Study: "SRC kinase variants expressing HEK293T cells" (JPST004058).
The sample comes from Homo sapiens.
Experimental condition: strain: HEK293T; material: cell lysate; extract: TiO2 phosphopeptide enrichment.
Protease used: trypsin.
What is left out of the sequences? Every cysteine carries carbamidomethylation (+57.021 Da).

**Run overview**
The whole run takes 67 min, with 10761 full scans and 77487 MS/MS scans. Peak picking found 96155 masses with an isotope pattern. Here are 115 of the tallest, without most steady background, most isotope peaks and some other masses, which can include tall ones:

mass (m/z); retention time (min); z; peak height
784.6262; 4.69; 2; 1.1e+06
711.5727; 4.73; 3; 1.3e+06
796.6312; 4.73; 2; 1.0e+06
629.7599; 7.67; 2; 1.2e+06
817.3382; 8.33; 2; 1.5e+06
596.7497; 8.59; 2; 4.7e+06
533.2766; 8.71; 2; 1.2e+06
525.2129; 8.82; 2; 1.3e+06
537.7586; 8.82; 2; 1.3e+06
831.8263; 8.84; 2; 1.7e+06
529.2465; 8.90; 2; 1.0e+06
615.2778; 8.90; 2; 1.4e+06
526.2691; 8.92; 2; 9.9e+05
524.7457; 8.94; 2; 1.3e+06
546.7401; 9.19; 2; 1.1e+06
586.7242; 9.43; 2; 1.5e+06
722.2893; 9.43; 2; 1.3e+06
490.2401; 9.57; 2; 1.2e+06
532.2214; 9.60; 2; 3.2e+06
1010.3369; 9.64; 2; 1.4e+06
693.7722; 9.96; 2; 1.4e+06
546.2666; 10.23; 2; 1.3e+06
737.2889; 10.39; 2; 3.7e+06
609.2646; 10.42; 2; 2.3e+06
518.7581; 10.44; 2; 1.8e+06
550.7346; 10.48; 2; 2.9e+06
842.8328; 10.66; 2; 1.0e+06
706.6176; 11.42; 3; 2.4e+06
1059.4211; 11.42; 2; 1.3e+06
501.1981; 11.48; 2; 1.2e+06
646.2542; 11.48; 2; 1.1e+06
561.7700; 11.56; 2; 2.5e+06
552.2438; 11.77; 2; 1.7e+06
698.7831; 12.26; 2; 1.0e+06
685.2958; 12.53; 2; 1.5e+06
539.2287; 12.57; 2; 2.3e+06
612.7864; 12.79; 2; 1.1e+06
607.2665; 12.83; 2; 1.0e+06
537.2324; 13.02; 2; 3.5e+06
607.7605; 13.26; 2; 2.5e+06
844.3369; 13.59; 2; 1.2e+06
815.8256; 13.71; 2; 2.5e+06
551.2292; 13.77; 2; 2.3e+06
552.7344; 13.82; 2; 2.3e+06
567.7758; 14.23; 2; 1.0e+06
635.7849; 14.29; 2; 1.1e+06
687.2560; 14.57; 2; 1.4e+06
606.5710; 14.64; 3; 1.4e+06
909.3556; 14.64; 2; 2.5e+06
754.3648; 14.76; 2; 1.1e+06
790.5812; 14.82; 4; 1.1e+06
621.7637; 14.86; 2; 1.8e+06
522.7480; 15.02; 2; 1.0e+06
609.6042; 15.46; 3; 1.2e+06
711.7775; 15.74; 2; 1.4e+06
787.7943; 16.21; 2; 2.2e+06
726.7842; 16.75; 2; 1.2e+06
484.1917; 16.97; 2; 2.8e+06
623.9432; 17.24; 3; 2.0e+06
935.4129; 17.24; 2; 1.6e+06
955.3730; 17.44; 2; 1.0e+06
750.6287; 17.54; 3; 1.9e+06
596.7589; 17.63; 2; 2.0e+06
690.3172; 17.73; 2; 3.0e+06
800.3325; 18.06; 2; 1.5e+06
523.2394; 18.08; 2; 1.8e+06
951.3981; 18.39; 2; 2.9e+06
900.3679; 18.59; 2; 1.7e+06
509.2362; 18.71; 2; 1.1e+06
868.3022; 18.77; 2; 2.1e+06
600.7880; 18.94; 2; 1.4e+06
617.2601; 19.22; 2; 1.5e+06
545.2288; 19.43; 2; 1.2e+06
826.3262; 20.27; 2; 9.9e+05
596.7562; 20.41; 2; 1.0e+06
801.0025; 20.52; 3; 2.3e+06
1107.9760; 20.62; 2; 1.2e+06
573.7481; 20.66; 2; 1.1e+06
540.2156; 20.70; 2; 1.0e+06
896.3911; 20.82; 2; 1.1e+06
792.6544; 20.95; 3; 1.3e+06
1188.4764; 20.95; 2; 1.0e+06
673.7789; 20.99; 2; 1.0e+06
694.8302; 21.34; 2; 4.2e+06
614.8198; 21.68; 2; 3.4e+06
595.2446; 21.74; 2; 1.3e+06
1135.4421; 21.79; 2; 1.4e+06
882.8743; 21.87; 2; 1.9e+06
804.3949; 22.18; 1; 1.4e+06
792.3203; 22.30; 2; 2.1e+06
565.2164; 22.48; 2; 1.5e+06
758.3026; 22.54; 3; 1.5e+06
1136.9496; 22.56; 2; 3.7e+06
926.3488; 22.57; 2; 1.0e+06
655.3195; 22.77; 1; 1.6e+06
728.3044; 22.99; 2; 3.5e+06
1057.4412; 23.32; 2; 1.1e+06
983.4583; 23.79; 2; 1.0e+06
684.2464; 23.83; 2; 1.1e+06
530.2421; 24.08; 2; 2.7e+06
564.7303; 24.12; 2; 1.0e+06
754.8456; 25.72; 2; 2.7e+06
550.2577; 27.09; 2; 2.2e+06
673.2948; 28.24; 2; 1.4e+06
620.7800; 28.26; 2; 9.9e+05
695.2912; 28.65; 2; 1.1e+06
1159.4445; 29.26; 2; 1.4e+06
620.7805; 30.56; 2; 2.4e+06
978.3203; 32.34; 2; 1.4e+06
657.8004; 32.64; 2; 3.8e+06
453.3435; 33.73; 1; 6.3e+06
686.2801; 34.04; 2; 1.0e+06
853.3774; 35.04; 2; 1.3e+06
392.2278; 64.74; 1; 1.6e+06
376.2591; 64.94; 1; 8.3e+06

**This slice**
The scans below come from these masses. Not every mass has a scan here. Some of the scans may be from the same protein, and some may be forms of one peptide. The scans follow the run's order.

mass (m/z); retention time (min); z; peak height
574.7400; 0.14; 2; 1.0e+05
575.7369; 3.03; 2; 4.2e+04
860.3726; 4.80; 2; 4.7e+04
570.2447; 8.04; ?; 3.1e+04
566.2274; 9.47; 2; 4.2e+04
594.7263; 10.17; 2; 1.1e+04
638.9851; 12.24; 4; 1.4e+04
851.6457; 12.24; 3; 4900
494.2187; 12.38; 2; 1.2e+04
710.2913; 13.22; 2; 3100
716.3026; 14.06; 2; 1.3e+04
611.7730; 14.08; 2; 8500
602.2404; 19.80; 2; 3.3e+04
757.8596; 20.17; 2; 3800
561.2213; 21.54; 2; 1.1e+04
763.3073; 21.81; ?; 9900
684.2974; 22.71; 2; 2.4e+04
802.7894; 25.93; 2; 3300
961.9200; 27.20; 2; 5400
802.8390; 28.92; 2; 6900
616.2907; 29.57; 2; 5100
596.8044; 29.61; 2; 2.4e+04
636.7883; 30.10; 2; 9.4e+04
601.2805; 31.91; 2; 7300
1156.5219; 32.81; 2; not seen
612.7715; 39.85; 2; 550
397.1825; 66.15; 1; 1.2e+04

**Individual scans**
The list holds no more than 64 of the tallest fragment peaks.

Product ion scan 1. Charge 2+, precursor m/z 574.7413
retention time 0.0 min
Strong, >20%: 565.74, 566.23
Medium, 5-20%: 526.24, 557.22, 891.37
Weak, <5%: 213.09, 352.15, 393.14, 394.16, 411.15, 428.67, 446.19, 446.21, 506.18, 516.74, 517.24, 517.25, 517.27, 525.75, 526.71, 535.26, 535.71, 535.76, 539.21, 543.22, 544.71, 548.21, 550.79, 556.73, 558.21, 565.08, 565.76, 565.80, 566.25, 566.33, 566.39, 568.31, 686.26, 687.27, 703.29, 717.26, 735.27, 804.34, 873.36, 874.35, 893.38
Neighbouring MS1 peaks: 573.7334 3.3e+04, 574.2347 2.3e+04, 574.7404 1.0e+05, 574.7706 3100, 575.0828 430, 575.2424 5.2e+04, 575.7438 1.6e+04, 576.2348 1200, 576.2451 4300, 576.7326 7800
Fragment annotation: 352.15 y4++, 394.16 y5-NH3++, 446.19 b4, 525.75 precursor-H3PO4++, 557.22 b5-H2O, 558.21 b5-NH3, 565.74 precursor-H2O++, 566.23 precursor-NH3++, 686.26 y4-NH3, 703.29 y4, 804.34 y5, 873.36 y6-H2O, 874.35 y6-NH3, 891.37 y6
ID: QESTEY(+79.97)RR, probable
Source protein: Vimentin (VIM, P08670)

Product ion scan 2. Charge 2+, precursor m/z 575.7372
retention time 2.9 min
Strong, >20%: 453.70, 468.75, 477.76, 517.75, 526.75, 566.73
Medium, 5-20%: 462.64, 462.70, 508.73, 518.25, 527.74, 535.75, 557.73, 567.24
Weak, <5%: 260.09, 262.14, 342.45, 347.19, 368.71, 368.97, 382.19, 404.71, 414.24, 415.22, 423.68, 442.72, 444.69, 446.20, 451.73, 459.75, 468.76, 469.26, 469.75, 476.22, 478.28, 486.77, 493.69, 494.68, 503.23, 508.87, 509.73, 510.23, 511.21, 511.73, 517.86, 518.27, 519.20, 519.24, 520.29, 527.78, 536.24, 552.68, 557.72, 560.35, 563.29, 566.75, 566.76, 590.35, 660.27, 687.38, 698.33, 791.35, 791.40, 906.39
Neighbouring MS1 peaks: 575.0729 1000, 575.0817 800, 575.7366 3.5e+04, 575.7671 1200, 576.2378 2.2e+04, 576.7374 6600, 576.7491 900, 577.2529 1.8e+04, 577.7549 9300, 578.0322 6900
Fragment annotation: 262.14 y2, 453.70 b7-H3PO4++, 493.69 b7-H2O++, 511.21 y7++, 526.75 precursor-H3PO4++, 566.73 precursor-H2O++, 698.33 y5, 791.35 b6-H3PO4, 906.39 b7-H3PO4
ID: ERS(+79.97)RS(+79.97)IDK, secure
Source protein: Arginine/serine-rich protein PNISR (PNISR, Q8TF01)

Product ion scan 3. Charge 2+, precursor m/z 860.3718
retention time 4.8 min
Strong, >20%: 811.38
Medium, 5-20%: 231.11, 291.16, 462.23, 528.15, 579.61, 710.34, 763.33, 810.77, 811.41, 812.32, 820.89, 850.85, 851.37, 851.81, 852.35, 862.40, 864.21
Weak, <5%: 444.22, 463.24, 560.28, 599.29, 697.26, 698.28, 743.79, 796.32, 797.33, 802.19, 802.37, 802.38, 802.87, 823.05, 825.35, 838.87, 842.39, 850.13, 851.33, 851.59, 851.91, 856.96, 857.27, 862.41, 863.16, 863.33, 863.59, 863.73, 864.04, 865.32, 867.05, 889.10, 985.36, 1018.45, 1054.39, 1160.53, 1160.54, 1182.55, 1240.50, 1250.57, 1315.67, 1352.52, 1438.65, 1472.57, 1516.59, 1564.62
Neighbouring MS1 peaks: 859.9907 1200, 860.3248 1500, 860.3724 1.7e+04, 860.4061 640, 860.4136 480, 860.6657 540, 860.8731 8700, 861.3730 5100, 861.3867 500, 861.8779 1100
Fragment annotation: 291.16 y3, 444.22 y6-H2O, 462.23 y6, 560.28 b5, 599.29 b6-H2O, 811.38 precursor-H3PO4++, 985.36 b10, 1054.39 b11-H2O, 1160.53 b13-H3PO4, 1516.59 b17
ID: RTNSTGGS(+79.97)SGSSVGGGSGK, outside chance; alternatively RTNSTGGSS(+79.97)GSSVGGGSGK, outside chance; alternatively RTNS(+79.97)TGGSSGSSVGGGSGK, outside chance; alternatively RTNSTGGSSGS(+79.97)SVGGGSGK, outside chance
These differ only in where the modification sits.
Source protein: ELKS/Rab6-interacting/CAST family member 1 (ERC1, Q8IUD2), if the peptide is right

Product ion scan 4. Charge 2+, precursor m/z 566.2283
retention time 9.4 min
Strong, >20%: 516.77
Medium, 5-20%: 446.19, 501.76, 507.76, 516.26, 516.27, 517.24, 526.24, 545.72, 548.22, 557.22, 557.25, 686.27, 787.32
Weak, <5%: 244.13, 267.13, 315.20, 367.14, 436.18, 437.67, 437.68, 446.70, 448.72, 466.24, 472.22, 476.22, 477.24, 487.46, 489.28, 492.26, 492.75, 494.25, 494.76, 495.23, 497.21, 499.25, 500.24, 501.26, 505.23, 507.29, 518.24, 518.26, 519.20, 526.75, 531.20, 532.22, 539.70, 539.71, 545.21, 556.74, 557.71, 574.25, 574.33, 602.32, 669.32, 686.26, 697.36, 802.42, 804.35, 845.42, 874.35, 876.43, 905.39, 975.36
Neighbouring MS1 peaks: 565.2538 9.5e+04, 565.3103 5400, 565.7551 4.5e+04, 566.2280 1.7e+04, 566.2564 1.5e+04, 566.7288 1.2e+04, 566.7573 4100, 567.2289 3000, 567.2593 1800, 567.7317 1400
Fragment annotation: 437.68 y6-NH3++, 446.19 y6++, 517.24 precursor-H3PO4++, 557.22 precursor-H2O++, 557.71 precursor-NH3++, 574.25 y3, 686.27 y4-NH3, 787.32 y5-NH3, 804.35 y5, 874.35 y6-NH3
ID: (-17.03)-QESTEY(+79.97)RR, probable
Source protein: Vimentin (VIM, P08670)

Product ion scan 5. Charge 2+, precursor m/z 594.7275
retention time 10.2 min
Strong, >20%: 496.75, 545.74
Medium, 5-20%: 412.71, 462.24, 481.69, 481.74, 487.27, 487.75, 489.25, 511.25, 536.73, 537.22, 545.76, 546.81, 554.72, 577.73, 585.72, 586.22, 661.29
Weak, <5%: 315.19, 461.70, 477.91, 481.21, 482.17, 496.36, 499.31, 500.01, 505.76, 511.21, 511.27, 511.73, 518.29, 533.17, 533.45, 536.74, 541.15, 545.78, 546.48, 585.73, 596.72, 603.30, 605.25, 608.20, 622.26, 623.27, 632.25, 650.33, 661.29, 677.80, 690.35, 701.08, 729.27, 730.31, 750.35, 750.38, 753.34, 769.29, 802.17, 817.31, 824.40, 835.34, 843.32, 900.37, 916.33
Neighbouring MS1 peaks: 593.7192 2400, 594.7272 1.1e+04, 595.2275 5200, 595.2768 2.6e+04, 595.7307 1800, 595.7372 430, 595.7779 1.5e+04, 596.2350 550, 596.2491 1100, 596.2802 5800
Fragment annotation: 412.71 y7-H3PO4++, 461.70 y7++, 462.24 y8-H3PO4++, 545.74 precursor-H3PO4++, 585.72 precursor-H2O++, 586.22 precursor-NH3++, 650.33 y5-H3PO4, 661.29 y4, 730.31 y5-H2O, 824.40 y7-H3PO4, 835.34 y6
ID: S(+79.97)VSSSS(+79.97)YRR, favoured; alternatively S(+79.97)VSSS(+79.97)SYRR, outside chance; alternatively S(+79.97)VSS(+79.97)SSYRR, outside chance
These differ only in where the modification sits.
Source protein: Vimentin (VIM, P08670)

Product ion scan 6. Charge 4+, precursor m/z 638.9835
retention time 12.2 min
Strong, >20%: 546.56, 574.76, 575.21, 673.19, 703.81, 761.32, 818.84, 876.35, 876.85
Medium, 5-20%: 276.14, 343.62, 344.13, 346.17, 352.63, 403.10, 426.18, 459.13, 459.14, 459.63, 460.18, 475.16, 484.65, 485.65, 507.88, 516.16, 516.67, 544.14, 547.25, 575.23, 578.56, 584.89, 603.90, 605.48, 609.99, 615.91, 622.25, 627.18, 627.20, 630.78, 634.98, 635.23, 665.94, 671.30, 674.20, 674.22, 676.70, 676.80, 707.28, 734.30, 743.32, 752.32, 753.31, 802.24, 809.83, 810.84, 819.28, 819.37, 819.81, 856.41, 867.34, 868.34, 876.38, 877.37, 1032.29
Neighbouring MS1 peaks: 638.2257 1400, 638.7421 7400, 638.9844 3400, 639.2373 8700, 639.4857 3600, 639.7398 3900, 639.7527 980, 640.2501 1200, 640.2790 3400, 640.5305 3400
Fragment annotation: 276.14 b2, 352.63 b6-H3PO4++, 459.13 b7++, 459.63 b7++ isotope, 460.18 b4-H3PO4, 507.88 y12+++, 574.76 y9++, 575.21 b5-H3PO4, 630.78 y10-NH3++, 665.94 y16+++, 671.30 y5, 673.19 b5, 703.81 y11++, 752.32 y12-H2O++, 761.32 y12++, 802.24 b6, 809.83 y13-H2O++, 818.84 y13++, 819.28 b7-H3PO4, 856.41 y7, 867.34 y14-H2O++, 876.35 y14++, 876.85 y14++ isotope, 1032.29 b8
ID: KM(+15.99)S(+79.97)DDEDDDEEEYGKEEHEK, secure
Source protein: Transcription elongation factor SPT6 (SUPT6H, Q7KZ85)

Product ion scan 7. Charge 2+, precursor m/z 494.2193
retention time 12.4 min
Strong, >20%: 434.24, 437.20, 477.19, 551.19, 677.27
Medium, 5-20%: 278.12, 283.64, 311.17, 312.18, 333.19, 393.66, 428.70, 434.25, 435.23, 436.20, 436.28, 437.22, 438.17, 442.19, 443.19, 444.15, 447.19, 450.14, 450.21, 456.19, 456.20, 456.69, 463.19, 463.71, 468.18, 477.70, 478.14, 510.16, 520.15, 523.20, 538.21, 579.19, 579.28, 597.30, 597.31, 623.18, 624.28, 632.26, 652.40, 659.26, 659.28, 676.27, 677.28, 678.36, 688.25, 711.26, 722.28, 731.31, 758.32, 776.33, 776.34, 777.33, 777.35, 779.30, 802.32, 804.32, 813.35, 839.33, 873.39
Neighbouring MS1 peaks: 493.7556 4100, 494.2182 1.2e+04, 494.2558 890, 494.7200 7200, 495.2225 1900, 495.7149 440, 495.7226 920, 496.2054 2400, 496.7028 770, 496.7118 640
Fragment annotation: 311.17 b3, 333.19 y3, 434.24 y4, 437.20 y7++, 659.26 y5-H2O, 677.27 y5, 758.32 y6-H2O, 776.33 y6, 873.39 y7
ID: NPVY(+79.97)TTGR, secure
Source protein: TATA box-binding protein-associated factor RNA polymerase I subunit B (TAF1B, Q53T94)

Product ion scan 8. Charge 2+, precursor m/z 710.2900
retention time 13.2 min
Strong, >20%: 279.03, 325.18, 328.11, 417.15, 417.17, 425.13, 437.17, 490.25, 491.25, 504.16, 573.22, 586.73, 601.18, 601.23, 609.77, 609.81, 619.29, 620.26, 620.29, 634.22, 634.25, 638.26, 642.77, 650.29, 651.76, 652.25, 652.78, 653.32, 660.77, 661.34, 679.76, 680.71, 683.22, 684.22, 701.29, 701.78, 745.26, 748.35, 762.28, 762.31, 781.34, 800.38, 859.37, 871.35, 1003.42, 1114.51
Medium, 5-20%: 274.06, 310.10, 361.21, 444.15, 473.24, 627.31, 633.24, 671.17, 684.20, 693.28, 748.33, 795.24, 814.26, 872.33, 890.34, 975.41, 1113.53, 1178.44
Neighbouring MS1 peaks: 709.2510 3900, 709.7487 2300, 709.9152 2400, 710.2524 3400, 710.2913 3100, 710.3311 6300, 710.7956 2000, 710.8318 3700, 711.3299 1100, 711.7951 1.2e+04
Fragment annotation: 417.15 b3, 634.22 y4, 701.29 precursor-H2O++, 701.78 precursor-NH3++, 745.26 y5-NH3, 762.28 y5, 890.34 y6, 1003.42 y7
ID: CQQLQQEY(+79.97)SR, favoured; alternatively CQQLQQEYS(+79.97)R, outside chance
These differ only in where the modification sits.
Source protein: CDK5 regulatory subunit-associated protein 3 (CDK5RAP3, Q96JB5)

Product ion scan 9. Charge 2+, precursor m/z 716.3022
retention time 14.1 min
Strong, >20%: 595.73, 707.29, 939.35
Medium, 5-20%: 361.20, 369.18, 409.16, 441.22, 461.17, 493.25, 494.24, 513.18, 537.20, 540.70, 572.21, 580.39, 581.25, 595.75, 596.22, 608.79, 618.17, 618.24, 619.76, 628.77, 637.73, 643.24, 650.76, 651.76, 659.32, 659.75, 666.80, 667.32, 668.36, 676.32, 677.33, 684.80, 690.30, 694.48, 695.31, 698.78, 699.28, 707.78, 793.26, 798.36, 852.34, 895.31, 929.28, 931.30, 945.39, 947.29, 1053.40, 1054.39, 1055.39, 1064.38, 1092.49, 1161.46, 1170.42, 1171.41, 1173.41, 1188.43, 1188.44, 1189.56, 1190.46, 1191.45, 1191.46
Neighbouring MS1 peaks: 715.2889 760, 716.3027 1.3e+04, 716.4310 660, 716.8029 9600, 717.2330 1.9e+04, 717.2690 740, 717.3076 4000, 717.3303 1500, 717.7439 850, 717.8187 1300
Fragment annotation: 361.20 b3-H2O, 461.17 y7-H2O++, 493.25 b4, 595.73 y9++, 643.24 b10++, 650.76 y10-H2O++, 659.75 y10++, 667.32 precursor-H3PO4++, 695.31 b6, 707.29 precursor-H2O++, 707.78 precursor-NH3++, 939.35 y7, 945.39 b8, 1053.40 y8, 1170.42 b9-H2O, 1171.41 b9-NH3, 1173.41 y9-NH3, 1188.44 b9, 1190.46 y9
ID: IQHNSDYSY(+79.97)PK, probable; alternatively IQHNSDY(+79.97)SYPK, outside chance
These differ only in where the modification sits.
Source protein: Trafficking protein particle complex subunit 8 (TRAPPC8, Q9Y2L5)

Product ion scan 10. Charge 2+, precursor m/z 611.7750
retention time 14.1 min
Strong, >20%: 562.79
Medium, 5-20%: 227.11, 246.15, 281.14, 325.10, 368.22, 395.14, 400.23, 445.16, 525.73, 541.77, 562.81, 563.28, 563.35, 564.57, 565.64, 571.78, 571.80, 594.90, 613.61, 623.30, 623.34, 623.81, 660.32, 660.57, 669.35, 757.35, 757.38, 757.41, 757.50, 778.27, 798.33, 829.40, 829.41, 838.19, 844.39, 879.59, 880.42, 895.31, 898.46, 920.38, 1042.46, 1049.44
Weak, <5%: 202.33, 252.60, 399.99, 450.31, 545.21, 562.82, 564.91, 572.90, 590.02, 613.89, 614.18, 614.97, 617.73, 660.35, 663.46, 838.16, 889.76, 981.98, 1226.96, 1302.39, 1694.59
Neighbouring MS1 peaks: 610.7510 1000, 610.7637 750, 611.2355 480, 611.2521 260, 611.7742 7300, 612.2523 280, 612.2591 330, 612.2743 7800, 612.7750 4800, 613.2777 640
Fragment annotation: 395.14 b3, 562.79 precursor-H3PO4++, 660.32 y6, 757.35 y7, 920.38 b8
ID: ARS(+79.97)APPMEGAR, probable
Source protein: Prostate tumor-overexpressed gene 1 protein (PTOV1, Q86YD1)

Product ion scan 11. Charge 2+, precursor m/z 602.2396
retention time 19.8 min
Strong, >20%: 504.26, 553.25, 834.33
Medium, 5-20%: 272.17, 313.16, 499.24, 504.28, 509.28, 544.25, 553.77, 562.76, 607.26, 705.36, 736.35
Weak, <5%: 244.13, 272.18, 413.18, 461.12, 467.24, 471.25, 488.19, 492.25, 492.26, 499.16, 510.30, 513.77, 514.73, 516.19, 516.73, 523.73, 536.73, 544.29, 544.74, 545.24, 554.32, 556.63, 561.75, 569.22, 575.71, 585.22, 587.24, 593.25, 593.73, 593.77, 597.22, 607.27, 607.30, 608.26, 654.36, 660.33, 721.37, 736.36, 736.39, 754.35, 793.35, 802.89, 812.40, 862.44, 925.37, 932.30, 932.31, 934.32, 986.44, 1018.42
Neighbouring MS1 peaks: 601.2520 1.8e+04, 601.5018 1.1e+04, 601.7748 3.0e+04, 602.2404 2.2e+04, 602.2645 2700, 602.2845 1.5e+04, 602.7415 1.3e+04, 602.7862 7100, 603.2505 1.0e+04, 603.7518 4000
Fragment annotation: 272.17 y2, 313.16 b3-H3PO4, 499.24 b4-H3PO4, 509.28 y5-H3PO4, 553.25 precursor-H3PO4++, 569.22 a4, 593.73 precursor-NH3++, 597.22 b4, 607.26 y5, 793.35 y6, 834.33 b7-H3PO4, 932.30 b7
ID: S(+79.97)RSWPAS(+79.97)PR, uncertain; alternatively SRS(+79.97)WPAS(+79.97)PR, uncertain
These differ only in where the modification sits.
Source protein: Prostate tumor-overexpressed gene 1 protein (PTOV1, Q86YD1)

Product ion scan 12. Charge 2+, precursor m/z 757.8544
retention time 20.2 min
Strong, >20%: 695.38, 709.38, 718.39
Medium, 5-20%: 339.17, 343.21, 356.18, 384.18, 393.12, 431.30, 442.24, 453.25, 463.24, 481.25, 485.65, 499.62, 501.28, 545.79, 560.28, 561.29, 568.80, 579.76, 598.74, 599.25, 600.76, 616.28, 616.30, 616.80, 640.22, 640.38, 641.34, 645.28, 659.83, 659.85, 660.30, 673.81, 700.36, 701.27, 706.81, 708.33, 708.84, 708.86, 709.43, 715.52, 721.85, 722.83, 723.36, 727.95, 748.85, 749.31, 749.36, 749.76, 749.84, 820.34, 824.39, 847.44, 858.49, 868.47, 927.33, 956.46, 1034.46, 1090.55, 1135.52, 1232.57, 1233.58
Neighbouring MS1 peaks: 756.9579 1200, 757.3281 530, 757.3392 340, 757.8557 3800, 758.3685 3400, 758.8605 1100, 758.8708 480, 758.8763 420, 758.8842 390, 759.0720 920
Fragment annotation: 343.21 y3, 501.28 y5, 616.80 y12++, 673.81 y13++, 695.38 y7, 708.86 precursor-H3PO4++, 748.85 precursor-H2O++, 1034.46 y10, 1135.52 y11, 1232.57 y12, 1233.58 y12 isotope
ID: APNPTATS(+79.97)PPASAPR, probable; alternatively APNPTAT(+79.97)SPPASAPR, outside chance
These differ only in where the modification sits.
Source protein: Coiled-coil domain-containing protein 71 (CCDC71, Q8IV32)

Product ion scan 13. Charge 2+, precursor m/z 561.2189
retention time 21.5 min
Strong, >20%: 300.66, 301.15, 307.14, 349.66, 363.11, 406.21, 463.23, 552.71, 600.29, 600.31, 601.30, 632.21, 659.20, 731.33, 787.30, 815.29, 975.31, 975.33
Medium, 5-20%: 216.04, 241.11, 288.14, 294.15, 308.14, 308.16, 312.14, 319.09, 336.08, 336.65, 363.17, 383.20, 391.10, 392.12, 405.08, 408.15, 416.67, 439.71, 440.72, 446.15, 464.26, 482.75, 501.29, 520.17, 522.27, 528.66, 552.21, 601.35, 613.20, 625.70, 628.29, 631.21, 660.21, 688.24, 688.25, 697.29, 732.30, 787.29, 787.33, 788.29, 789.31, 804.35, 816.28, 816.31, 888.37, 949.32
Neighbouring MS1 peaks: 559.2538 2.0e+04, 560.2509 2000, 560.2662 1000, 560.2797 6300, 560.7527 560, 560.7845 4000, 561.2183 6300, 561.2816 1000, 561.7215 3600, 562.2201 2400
Fragment annotation: 294.15 HGV internal, 300.66 y5++, 307.14 y2, 363.11 a2, 391.10 b2, 406.21 y3, 408.15 b6++, 439.71 y7++, 463.23 y4, 552.21 precursor-H2O++, 552.71 precursor-NH3++, 600.29 y5, 631.21 a4, 659.20 b4, 731.33 y6, 787.30 a6, 815.29 b6, 975.33 b7
ID: Y(+79.97)FMHGVCK, secure
Source protein: E3 ubiquitin-protein ligase makorin-1 (MKRN1, Q9UHC7)

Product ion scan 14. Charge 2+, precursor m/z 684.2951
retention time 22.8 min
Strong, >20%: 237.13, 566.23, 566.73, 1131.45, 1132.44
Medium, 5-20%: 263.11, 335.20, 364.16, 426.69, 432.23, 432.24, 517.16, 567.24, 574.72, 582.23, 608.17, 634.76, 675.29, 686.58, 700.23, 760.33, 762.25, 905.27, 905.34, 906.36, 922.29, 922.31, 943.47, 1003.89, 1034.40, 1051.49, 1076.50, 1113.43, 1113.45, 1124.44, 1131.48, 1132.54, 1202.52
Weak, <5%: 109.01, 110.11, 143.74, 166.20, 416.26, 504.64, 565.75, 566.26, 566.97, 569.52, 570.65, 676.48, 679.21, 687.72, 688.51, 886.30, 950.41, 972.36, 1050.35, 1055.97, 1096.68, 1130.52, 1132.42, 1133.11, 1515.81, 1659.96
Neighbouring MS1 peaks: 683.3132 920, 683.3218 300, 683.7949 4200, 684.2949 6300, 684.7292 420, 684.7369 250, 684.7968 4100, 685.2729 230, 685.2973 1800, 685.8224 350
Fragment annotation: 237.13 b2, 364.16 HPE internal, 432.24 y3, 566.23 y8++, 566.73 y8++ isotope, 634.76 y9++, 675.29 precursor-H2O++, 886.30 PETY(+79.97)EW internal, 905.34 y6, 1034.40 y7, 1113.45 y8-H2O, 1131.45 y8
ID: VHPETY(+79.97)EWAR, secure
Source protein: Transcription elongation factor SPT6 (SUPT6H, Q7KZ85)

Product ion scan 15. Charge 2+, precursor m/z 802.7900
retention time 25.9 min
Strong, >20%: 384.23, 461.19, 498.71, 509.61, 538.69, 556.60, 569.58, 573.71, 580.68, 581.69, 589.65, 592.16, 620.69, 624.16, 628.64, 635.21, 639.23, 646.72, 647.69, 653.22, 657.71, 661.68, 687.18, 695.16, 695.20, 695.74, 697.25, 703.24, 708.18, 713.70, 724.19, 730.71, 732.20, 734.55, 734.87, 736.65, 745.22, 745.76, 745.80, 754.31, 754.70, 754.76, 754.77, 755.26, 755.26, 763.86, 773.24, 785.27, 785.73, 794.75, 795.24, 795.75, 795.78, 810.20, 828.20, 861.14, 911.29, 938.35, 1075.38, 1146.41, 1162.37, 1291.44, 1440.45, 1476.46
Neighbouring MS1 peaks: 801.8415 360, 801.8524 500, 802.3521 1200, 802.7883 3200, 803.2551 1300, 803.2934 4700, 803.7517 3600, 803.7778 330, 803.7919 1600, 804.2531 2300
Fragment annotation: 573.71 y8++, 695.74 y10++, 1075.38 y7, 1146.41 y8, 1440.45 b11-H2O
ID: DVDEAHY(+79.97)AY(+79.97)SFK, probable
Source protein: Transcription elongation factor SPT6 (SUPT6H, Q7KZ85)

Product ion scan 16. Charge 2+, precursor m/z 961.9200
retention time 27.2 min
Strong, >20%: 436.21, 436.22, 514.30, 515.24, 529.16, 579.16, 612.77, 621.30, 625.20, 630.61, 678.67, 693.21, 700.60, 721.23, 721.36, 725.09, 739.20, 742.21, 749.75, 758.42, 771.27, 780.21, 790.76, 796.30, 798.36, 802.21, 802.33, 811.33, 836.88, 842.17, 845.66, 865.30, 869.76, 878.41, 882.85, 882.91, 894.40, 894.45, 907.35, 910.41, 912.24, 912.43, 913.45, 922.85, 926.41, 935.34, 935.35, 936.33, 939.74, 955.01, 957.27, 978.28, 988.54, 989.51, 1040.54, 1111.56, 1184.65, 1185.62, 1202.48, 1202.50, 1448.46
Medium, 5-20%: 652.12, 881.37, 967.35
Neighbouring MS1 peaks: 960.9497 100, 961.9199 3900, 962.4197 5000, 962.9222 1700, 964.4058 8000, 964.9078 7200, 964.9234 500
Fragment annotation: 436.22 y4, 721.36 y7, 739.20 b5, 935.34 b7, 936.33 b7 isotope, 1202.50 b10
ID: DHY(+79.97)QDPVPGITPSSSSR, probable
Source protein: Transcription elongation factor SPT6 (SUPT6H, Q7KZ85)

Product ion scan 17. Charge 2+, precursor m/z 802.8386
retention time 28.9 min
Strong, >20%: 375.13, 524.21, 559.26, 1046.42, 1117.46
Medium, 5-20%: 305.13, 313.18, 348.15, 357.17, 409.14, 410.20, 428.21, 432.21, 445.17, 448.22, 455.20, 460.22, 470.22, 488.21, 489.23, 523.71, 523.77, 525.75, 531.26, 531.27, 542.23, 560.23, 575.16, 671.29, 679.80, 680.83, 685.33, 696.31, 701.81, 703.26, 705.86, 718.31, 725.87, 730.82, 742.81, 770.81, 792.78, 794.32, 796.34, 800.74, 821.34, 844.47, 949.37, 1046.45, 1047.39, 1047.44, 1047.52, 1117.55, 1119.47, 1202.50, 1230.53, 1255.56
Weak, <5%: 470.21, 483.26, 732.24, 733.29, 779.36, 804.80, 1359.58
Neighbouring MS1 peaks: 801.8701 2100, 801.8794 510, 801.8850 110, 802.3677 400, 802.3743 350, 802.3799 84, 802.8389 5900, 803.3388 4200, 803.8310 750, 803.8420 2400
Fragment annotation: 357.17 DQI internal, 375.13 b3, 428.21 DQIA internal, 460.22 a4, 470.21 b4-H2O, 488.21 b4, 523.71 y8++, 531.26 a5, 542.23 b5-NH3, 559.26 b5, 671.29 y11-NH3++, 679.80 y11++, 733.29 y5, 794.32 precursor-NH3++, 949.37 y7, 1046.42 y8, 1117.46 y9, 1230.53 y10
ID: MDQIAPESDY(+79.97)SLR, probable
Source protein: MORC family CW-type zinc finger protein 3 (MORC3, Q14149)

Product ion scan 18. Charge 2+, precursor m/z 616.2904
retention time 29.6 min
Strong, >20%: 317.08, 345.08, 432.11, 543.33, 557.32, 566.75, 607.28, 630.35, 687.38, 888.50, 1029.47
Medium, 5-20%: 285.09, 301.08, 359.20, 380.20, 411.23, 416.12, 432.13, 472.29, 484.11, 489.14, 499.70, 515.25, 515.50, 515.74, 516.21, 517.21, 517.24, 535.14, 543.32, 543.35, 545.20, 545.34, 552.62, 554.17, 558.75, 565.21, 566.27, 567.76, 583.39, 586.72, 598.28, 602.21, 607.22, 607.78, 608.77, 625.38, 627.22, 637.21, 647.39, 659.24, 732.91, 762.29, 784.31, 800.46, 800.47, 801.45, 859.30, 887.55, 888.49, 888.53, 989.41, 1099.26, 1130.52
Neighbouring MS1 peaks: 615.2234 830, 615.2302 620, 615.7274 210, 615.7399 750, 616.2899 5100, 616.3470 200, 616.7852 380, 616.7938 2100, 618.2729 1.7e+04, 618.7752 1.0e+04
Fragment annotation: 317.08 a2, 345.08 b2, 359.20 y3, 432.11 b3, 472.29 y4, 515.25 b9++, 517.21 a4, 543.33 y5, 545.20 b4, 602.21 b5, 607.28 precursor-H2O++, 607.78 precursor-NH3++, 630.35 y6, 687.38 y7, 800.46 y8, 1029.47 b9, 1130.52 y10
ID: TY(+79.97)SLGSALRPS, secure
Source protein: Vimentin (VIM, P08670)

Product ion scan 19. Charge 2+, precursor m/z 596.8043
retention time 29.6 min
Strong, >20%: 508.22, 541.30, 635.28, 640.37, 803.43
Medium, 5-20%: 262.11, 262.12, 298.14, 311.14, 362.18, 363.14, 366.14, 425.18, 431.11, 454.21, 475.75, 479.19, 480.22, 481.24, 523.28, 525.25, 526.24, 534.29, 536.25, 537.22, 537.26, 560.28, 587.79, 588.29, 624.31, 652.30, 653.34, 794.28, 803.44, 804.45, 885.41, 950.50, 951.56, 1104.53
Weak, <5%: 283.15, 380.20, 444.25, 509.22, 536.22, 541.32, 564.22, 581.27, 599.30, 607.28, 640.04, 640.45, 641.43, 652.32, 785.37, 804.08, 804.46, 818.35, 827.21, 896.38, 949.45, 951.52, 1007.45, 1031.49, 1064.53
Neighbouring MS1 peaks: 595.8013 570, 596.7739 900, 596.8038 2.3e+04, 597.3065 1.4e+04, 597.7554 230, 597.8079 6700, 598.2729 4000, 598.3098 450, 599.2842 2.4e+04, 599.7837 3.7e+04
Fragment annotation: 262.12 NF internal, 283.15 FY-CO internal, 298.14 PAE internal, 311.14 FY internal, 444.25 y4, 475.75 y8++, 523.28 y5-H2O, 536.22 b5-NH3, 541.30 y5, 587.79 precursor-H2O++, 588.29 precursor-NH3++, 624.31 a6, 635.28 b6-NH3, 640.37 y6, 652.32 b6, 803.43 y7, 949.45 b9, 950.50 y8, 1064.53 y9, 1104.53 y10-NH3
ID: AGNFYVPAEPK, secure
Source protein: Large ribosomal subunit protein uL30 (RPL7, P18124)

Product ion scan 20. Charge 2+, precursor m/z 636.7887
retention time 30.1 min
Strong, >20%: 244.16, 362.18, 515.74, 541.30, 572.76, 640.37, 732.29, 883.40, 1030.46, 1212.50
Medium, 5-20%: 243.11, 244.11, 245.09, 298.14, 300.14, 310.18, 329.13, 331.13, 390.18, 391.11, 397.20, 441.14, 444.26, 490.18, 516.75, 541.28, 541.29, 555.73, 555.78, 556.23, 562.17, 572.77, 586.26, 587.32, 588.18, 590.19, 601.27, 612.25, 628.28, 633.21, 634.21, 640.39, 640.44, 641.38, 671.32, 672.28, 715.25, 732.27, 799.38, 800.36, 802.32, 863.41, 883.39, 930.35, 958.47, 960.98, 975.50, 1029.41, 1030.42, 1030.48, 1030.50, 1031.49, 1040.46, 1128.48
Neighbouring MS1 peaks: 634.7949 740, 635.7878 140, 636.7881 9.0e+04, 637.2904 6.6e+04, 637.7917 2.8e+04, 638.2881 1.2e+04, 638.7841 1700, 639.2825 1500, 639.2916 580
Against scan 19, this peptide measures about 79.97 Da heavier. Shared peaks include scan 19's y5 and y6. Shifted by that mass, divided by the ion's charge: scan 19's b6 to 732.27, b9 to 1029.41, y7 to 883.40, y8 to 1030.46, y8++ to 515.74.
Fragment annotation: 243.11 b3, 244.16 y2, 298.14 PAE internal, 362.18 a4, 390.18 b4, 490.18 FY(+79.97)V internal, 515.74 y8++, 541.29 y5, 562.17 GNFY(+79.97) internal, 572.76 y9++, 601.27 y10++, 628.28 precursor-NH3++, 633.21 b5, 640.37 y6, 715.25 b6-NH3, 732.27 b6, 883.40 y7, 1029.41 b9, 1030.46 y8
ID: AGNFY(+79.97)VPAEPK, secure
Source protein: Large ribosomal subunit protein uL30 (RPL7, P18124)

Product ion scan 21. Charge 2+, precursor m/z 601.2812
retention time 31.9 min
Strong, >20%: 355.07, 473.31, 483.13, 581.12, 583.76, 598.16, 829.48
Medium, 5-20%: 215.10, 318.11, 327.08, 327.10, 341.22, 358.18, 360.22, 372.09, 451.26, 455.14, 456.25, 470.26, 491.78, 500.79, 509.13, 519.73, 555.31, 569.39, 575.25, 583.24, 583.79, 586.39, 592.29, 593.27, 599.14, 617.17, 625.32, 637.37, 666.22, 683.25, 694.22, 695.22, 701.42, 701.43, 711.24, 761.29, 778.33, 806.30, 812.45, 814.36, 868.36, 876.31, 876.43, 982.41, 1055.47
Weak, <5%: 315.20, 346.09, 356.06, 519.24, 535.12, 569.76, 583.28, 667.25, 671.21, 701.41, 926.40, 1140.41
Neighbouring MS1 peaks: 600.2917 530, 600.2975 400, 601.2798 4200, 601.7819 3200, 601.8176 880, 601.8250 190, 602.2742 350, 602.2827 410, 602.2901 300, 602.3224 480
Fragment annotation: 341.22 LLN internal, 355.07 b2-H2O, 360.22 y3, 372.09 Y(+79.97)Q internal, 470.26 QDLL internal, 473.31 y4, 483.13 b3-H2O, 586.39 y5, 598.16 b4-H2O, 599.14 b4-NH3, 701.42 y6, 711.24 b5-H2O, 812.45 y7-NH3, 829.48 y7, 1055.47 y8-NH3
ID: EY(+79.97)QDLLNVK, secure
Source protein: Vimentin (VIM, P08670) (or a close relative)

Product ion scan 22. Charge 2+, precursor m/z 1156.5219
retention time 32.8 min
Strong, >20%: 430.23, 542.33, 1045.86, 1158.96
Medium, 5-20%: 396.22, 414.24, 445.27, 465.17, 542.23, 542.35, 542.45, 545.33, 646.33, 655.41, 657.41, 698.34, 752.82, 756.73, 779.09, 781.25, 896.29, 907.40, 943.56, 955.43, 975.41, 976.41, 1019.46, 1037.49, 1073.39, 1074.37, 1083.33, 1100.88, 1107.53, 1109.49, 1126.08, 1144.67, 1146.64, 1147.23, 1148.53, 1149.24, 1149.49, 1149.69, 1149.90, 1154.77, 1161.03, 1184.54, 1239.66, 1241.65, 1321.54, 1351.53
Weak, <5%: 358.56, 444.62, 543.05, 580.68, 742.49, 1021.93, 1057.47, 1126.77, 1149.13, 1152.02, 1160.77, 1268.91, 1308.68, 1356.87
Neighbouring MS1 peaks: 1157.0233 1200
Fragment annotation: 445.27 y4, 542.33 y5, 655.41 y6, 975.41 b8-H3PO4, 976.41 b8-H3PO4 isotope, 1073.39 b8, 1107.53 precursor-H3PO4++, 1239.66 y12, 1308.68 y13-H3PO4
ID: YLQEEENS(+79.97)PPSDSTIPGIQK, probable
Source protein: Threonylcarbamoyladenosine tRNA methylthiotransferase (CDKAL1, Q5VV42)

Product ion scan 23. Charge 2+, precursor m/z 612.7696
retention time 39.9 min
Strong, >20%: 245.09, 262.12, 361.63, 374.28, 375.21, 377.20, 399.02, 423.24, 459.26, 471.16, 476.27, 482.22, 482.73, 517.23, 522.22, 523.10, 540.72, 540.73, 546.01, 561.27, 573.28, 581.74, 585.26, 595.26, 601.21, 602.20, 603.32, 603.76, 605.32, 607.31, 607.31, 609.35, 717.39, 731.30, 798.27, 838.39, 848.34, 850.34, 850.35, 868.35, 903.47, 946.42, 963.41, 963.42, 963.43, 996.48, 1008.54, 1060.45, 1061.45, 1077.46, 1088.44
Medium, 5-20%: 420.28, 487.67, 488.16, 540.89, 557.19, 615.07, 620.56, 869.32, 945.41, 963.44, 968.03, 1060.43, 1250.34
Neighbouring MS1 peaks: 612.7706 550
Fragment annotation: 245.09 b2-NH3, 262.12 b2, 375.21 b3, 377.20 y3, 471.16 NLY(+79.97) internal, 476.27 y4, 482.22 y7++, 488.16 LY(+79.97)M internal, 601.21 b4-NH3, 602.20 NLY(+79.97)M internal, 603.76 precursor-H2O++, 607.31 y5, 848.34 b6, 850.34 y6, 945.41 y7-H2O, 963.43 y7, 1060.43 b8-H2O, 1060.45 y8-NH3, 1077.46 y8
ID: FNLY(+79.97)MVTEK, probable
Source protein: Intraflagellar transport protein 81 homolog (IFT81, Q8WYA0)

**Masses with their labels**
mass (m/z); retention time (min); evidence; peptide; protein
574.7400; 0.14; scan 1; QESTEY(+79.97)RR; VIM
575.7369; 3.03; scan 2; ERS(+79.97)RS(+79.97)IDK; PNISR
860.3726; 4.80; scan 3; RTNSTGGS(+79.97)SGSSVGGGSGK (only a guess); ERC1, if the peptide is right
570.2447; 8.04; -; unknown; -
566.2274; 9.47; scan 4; (-17.03)-QESTEY(+79.97)RR; VIM
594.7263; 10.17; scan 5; S(+79.97)VSSSS(+79.97)YRR (site uncertain); VIM
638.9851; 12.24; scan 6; KM(+15.99)S(+79.97)DDEDDDEEEYGKEEHEK; SUPT6H
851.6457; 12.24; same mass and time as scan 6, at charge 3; KM(+15.99)S(+79.97)DDEDDDEEEYGKEEHEK; SUPT6H
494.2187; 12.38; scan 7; NPVY(+79.97)TTGR; TAF1B
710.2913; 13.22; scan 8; CQQLQQEY(+79.97)SR (site uncertain); CDK5RAP3
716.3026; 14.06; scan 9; IQHNSDYSY(+79.97)PK (site uncertain); TRAPPC8
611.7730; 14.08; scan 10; ARS(+79.97)APPMEGAR; PTOV1
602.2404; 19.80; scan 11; S(+79.97)RSWPAS(+79.97)PR (site uncertain); PTOV1
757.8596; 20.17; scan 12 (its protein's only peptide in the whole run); APNPTATS(+79.97)PPASAPR (site uncertain); CCDC71 (rests on one peptide)
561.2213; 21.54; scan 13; Y(+79.97)FMHGVCK; MKRN1
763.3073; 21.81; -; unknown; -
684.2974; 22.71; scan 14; VHPETY(+79.97)EWAR; SUPT6H
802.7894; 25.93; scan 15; DVDEAHY(+79.97)AY(+79.97)SFK; SUPT6H
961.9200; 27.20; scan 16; DHY(+79.97)QDPVPGITPSSSSR; SUPT6H
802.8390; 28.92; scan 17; MDQIAPESDY(+79.97)SLR; MORC3
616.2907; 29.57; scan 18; TY(+79.97)SLGSALRPS; VIM
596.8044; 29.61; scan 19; AGNFYVPAEPK; RPL7
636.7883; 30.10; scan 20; AGNFY(+79.97)VPAEPK; RPL7
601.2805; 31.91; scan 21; EY(+79.97)QDLLNVK; VIM (or a close relative)
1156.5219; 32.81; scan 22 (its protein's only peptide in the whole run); YLQEEENS(+79.97)PPSDSTIPGIQK; CDKAL1 (rests on one peptide)
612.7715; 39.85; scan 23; FNLY(+79.97)MVTEK; IFT81
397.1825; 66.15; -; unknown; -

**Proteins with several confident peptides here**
- Scans 1, 4, 5, 18 and 21: 4 peptides of Vimentin (VIM, P08670). These scans cover residues 5-13, 37-47, 314-321 and 382-390 of its 466 residues. 1 of the peptides could also come from a close relative.
- Scans 6, 14, 15 and 16: 4 peptides of Transcription elongation factor SPT6 (SUPT6H, Q7KZ85). These scans cover residues 123-142, 627-638, 1058-1067 and 1513-1529 of its 1726 residues.
- Scans 10 and 11: 2 peptides of Prostate tumor-overexpressed gene 1 protein (PTOV1, Q86YD1). These scans cover residues 34-42 and 51-61 of its 416 residues.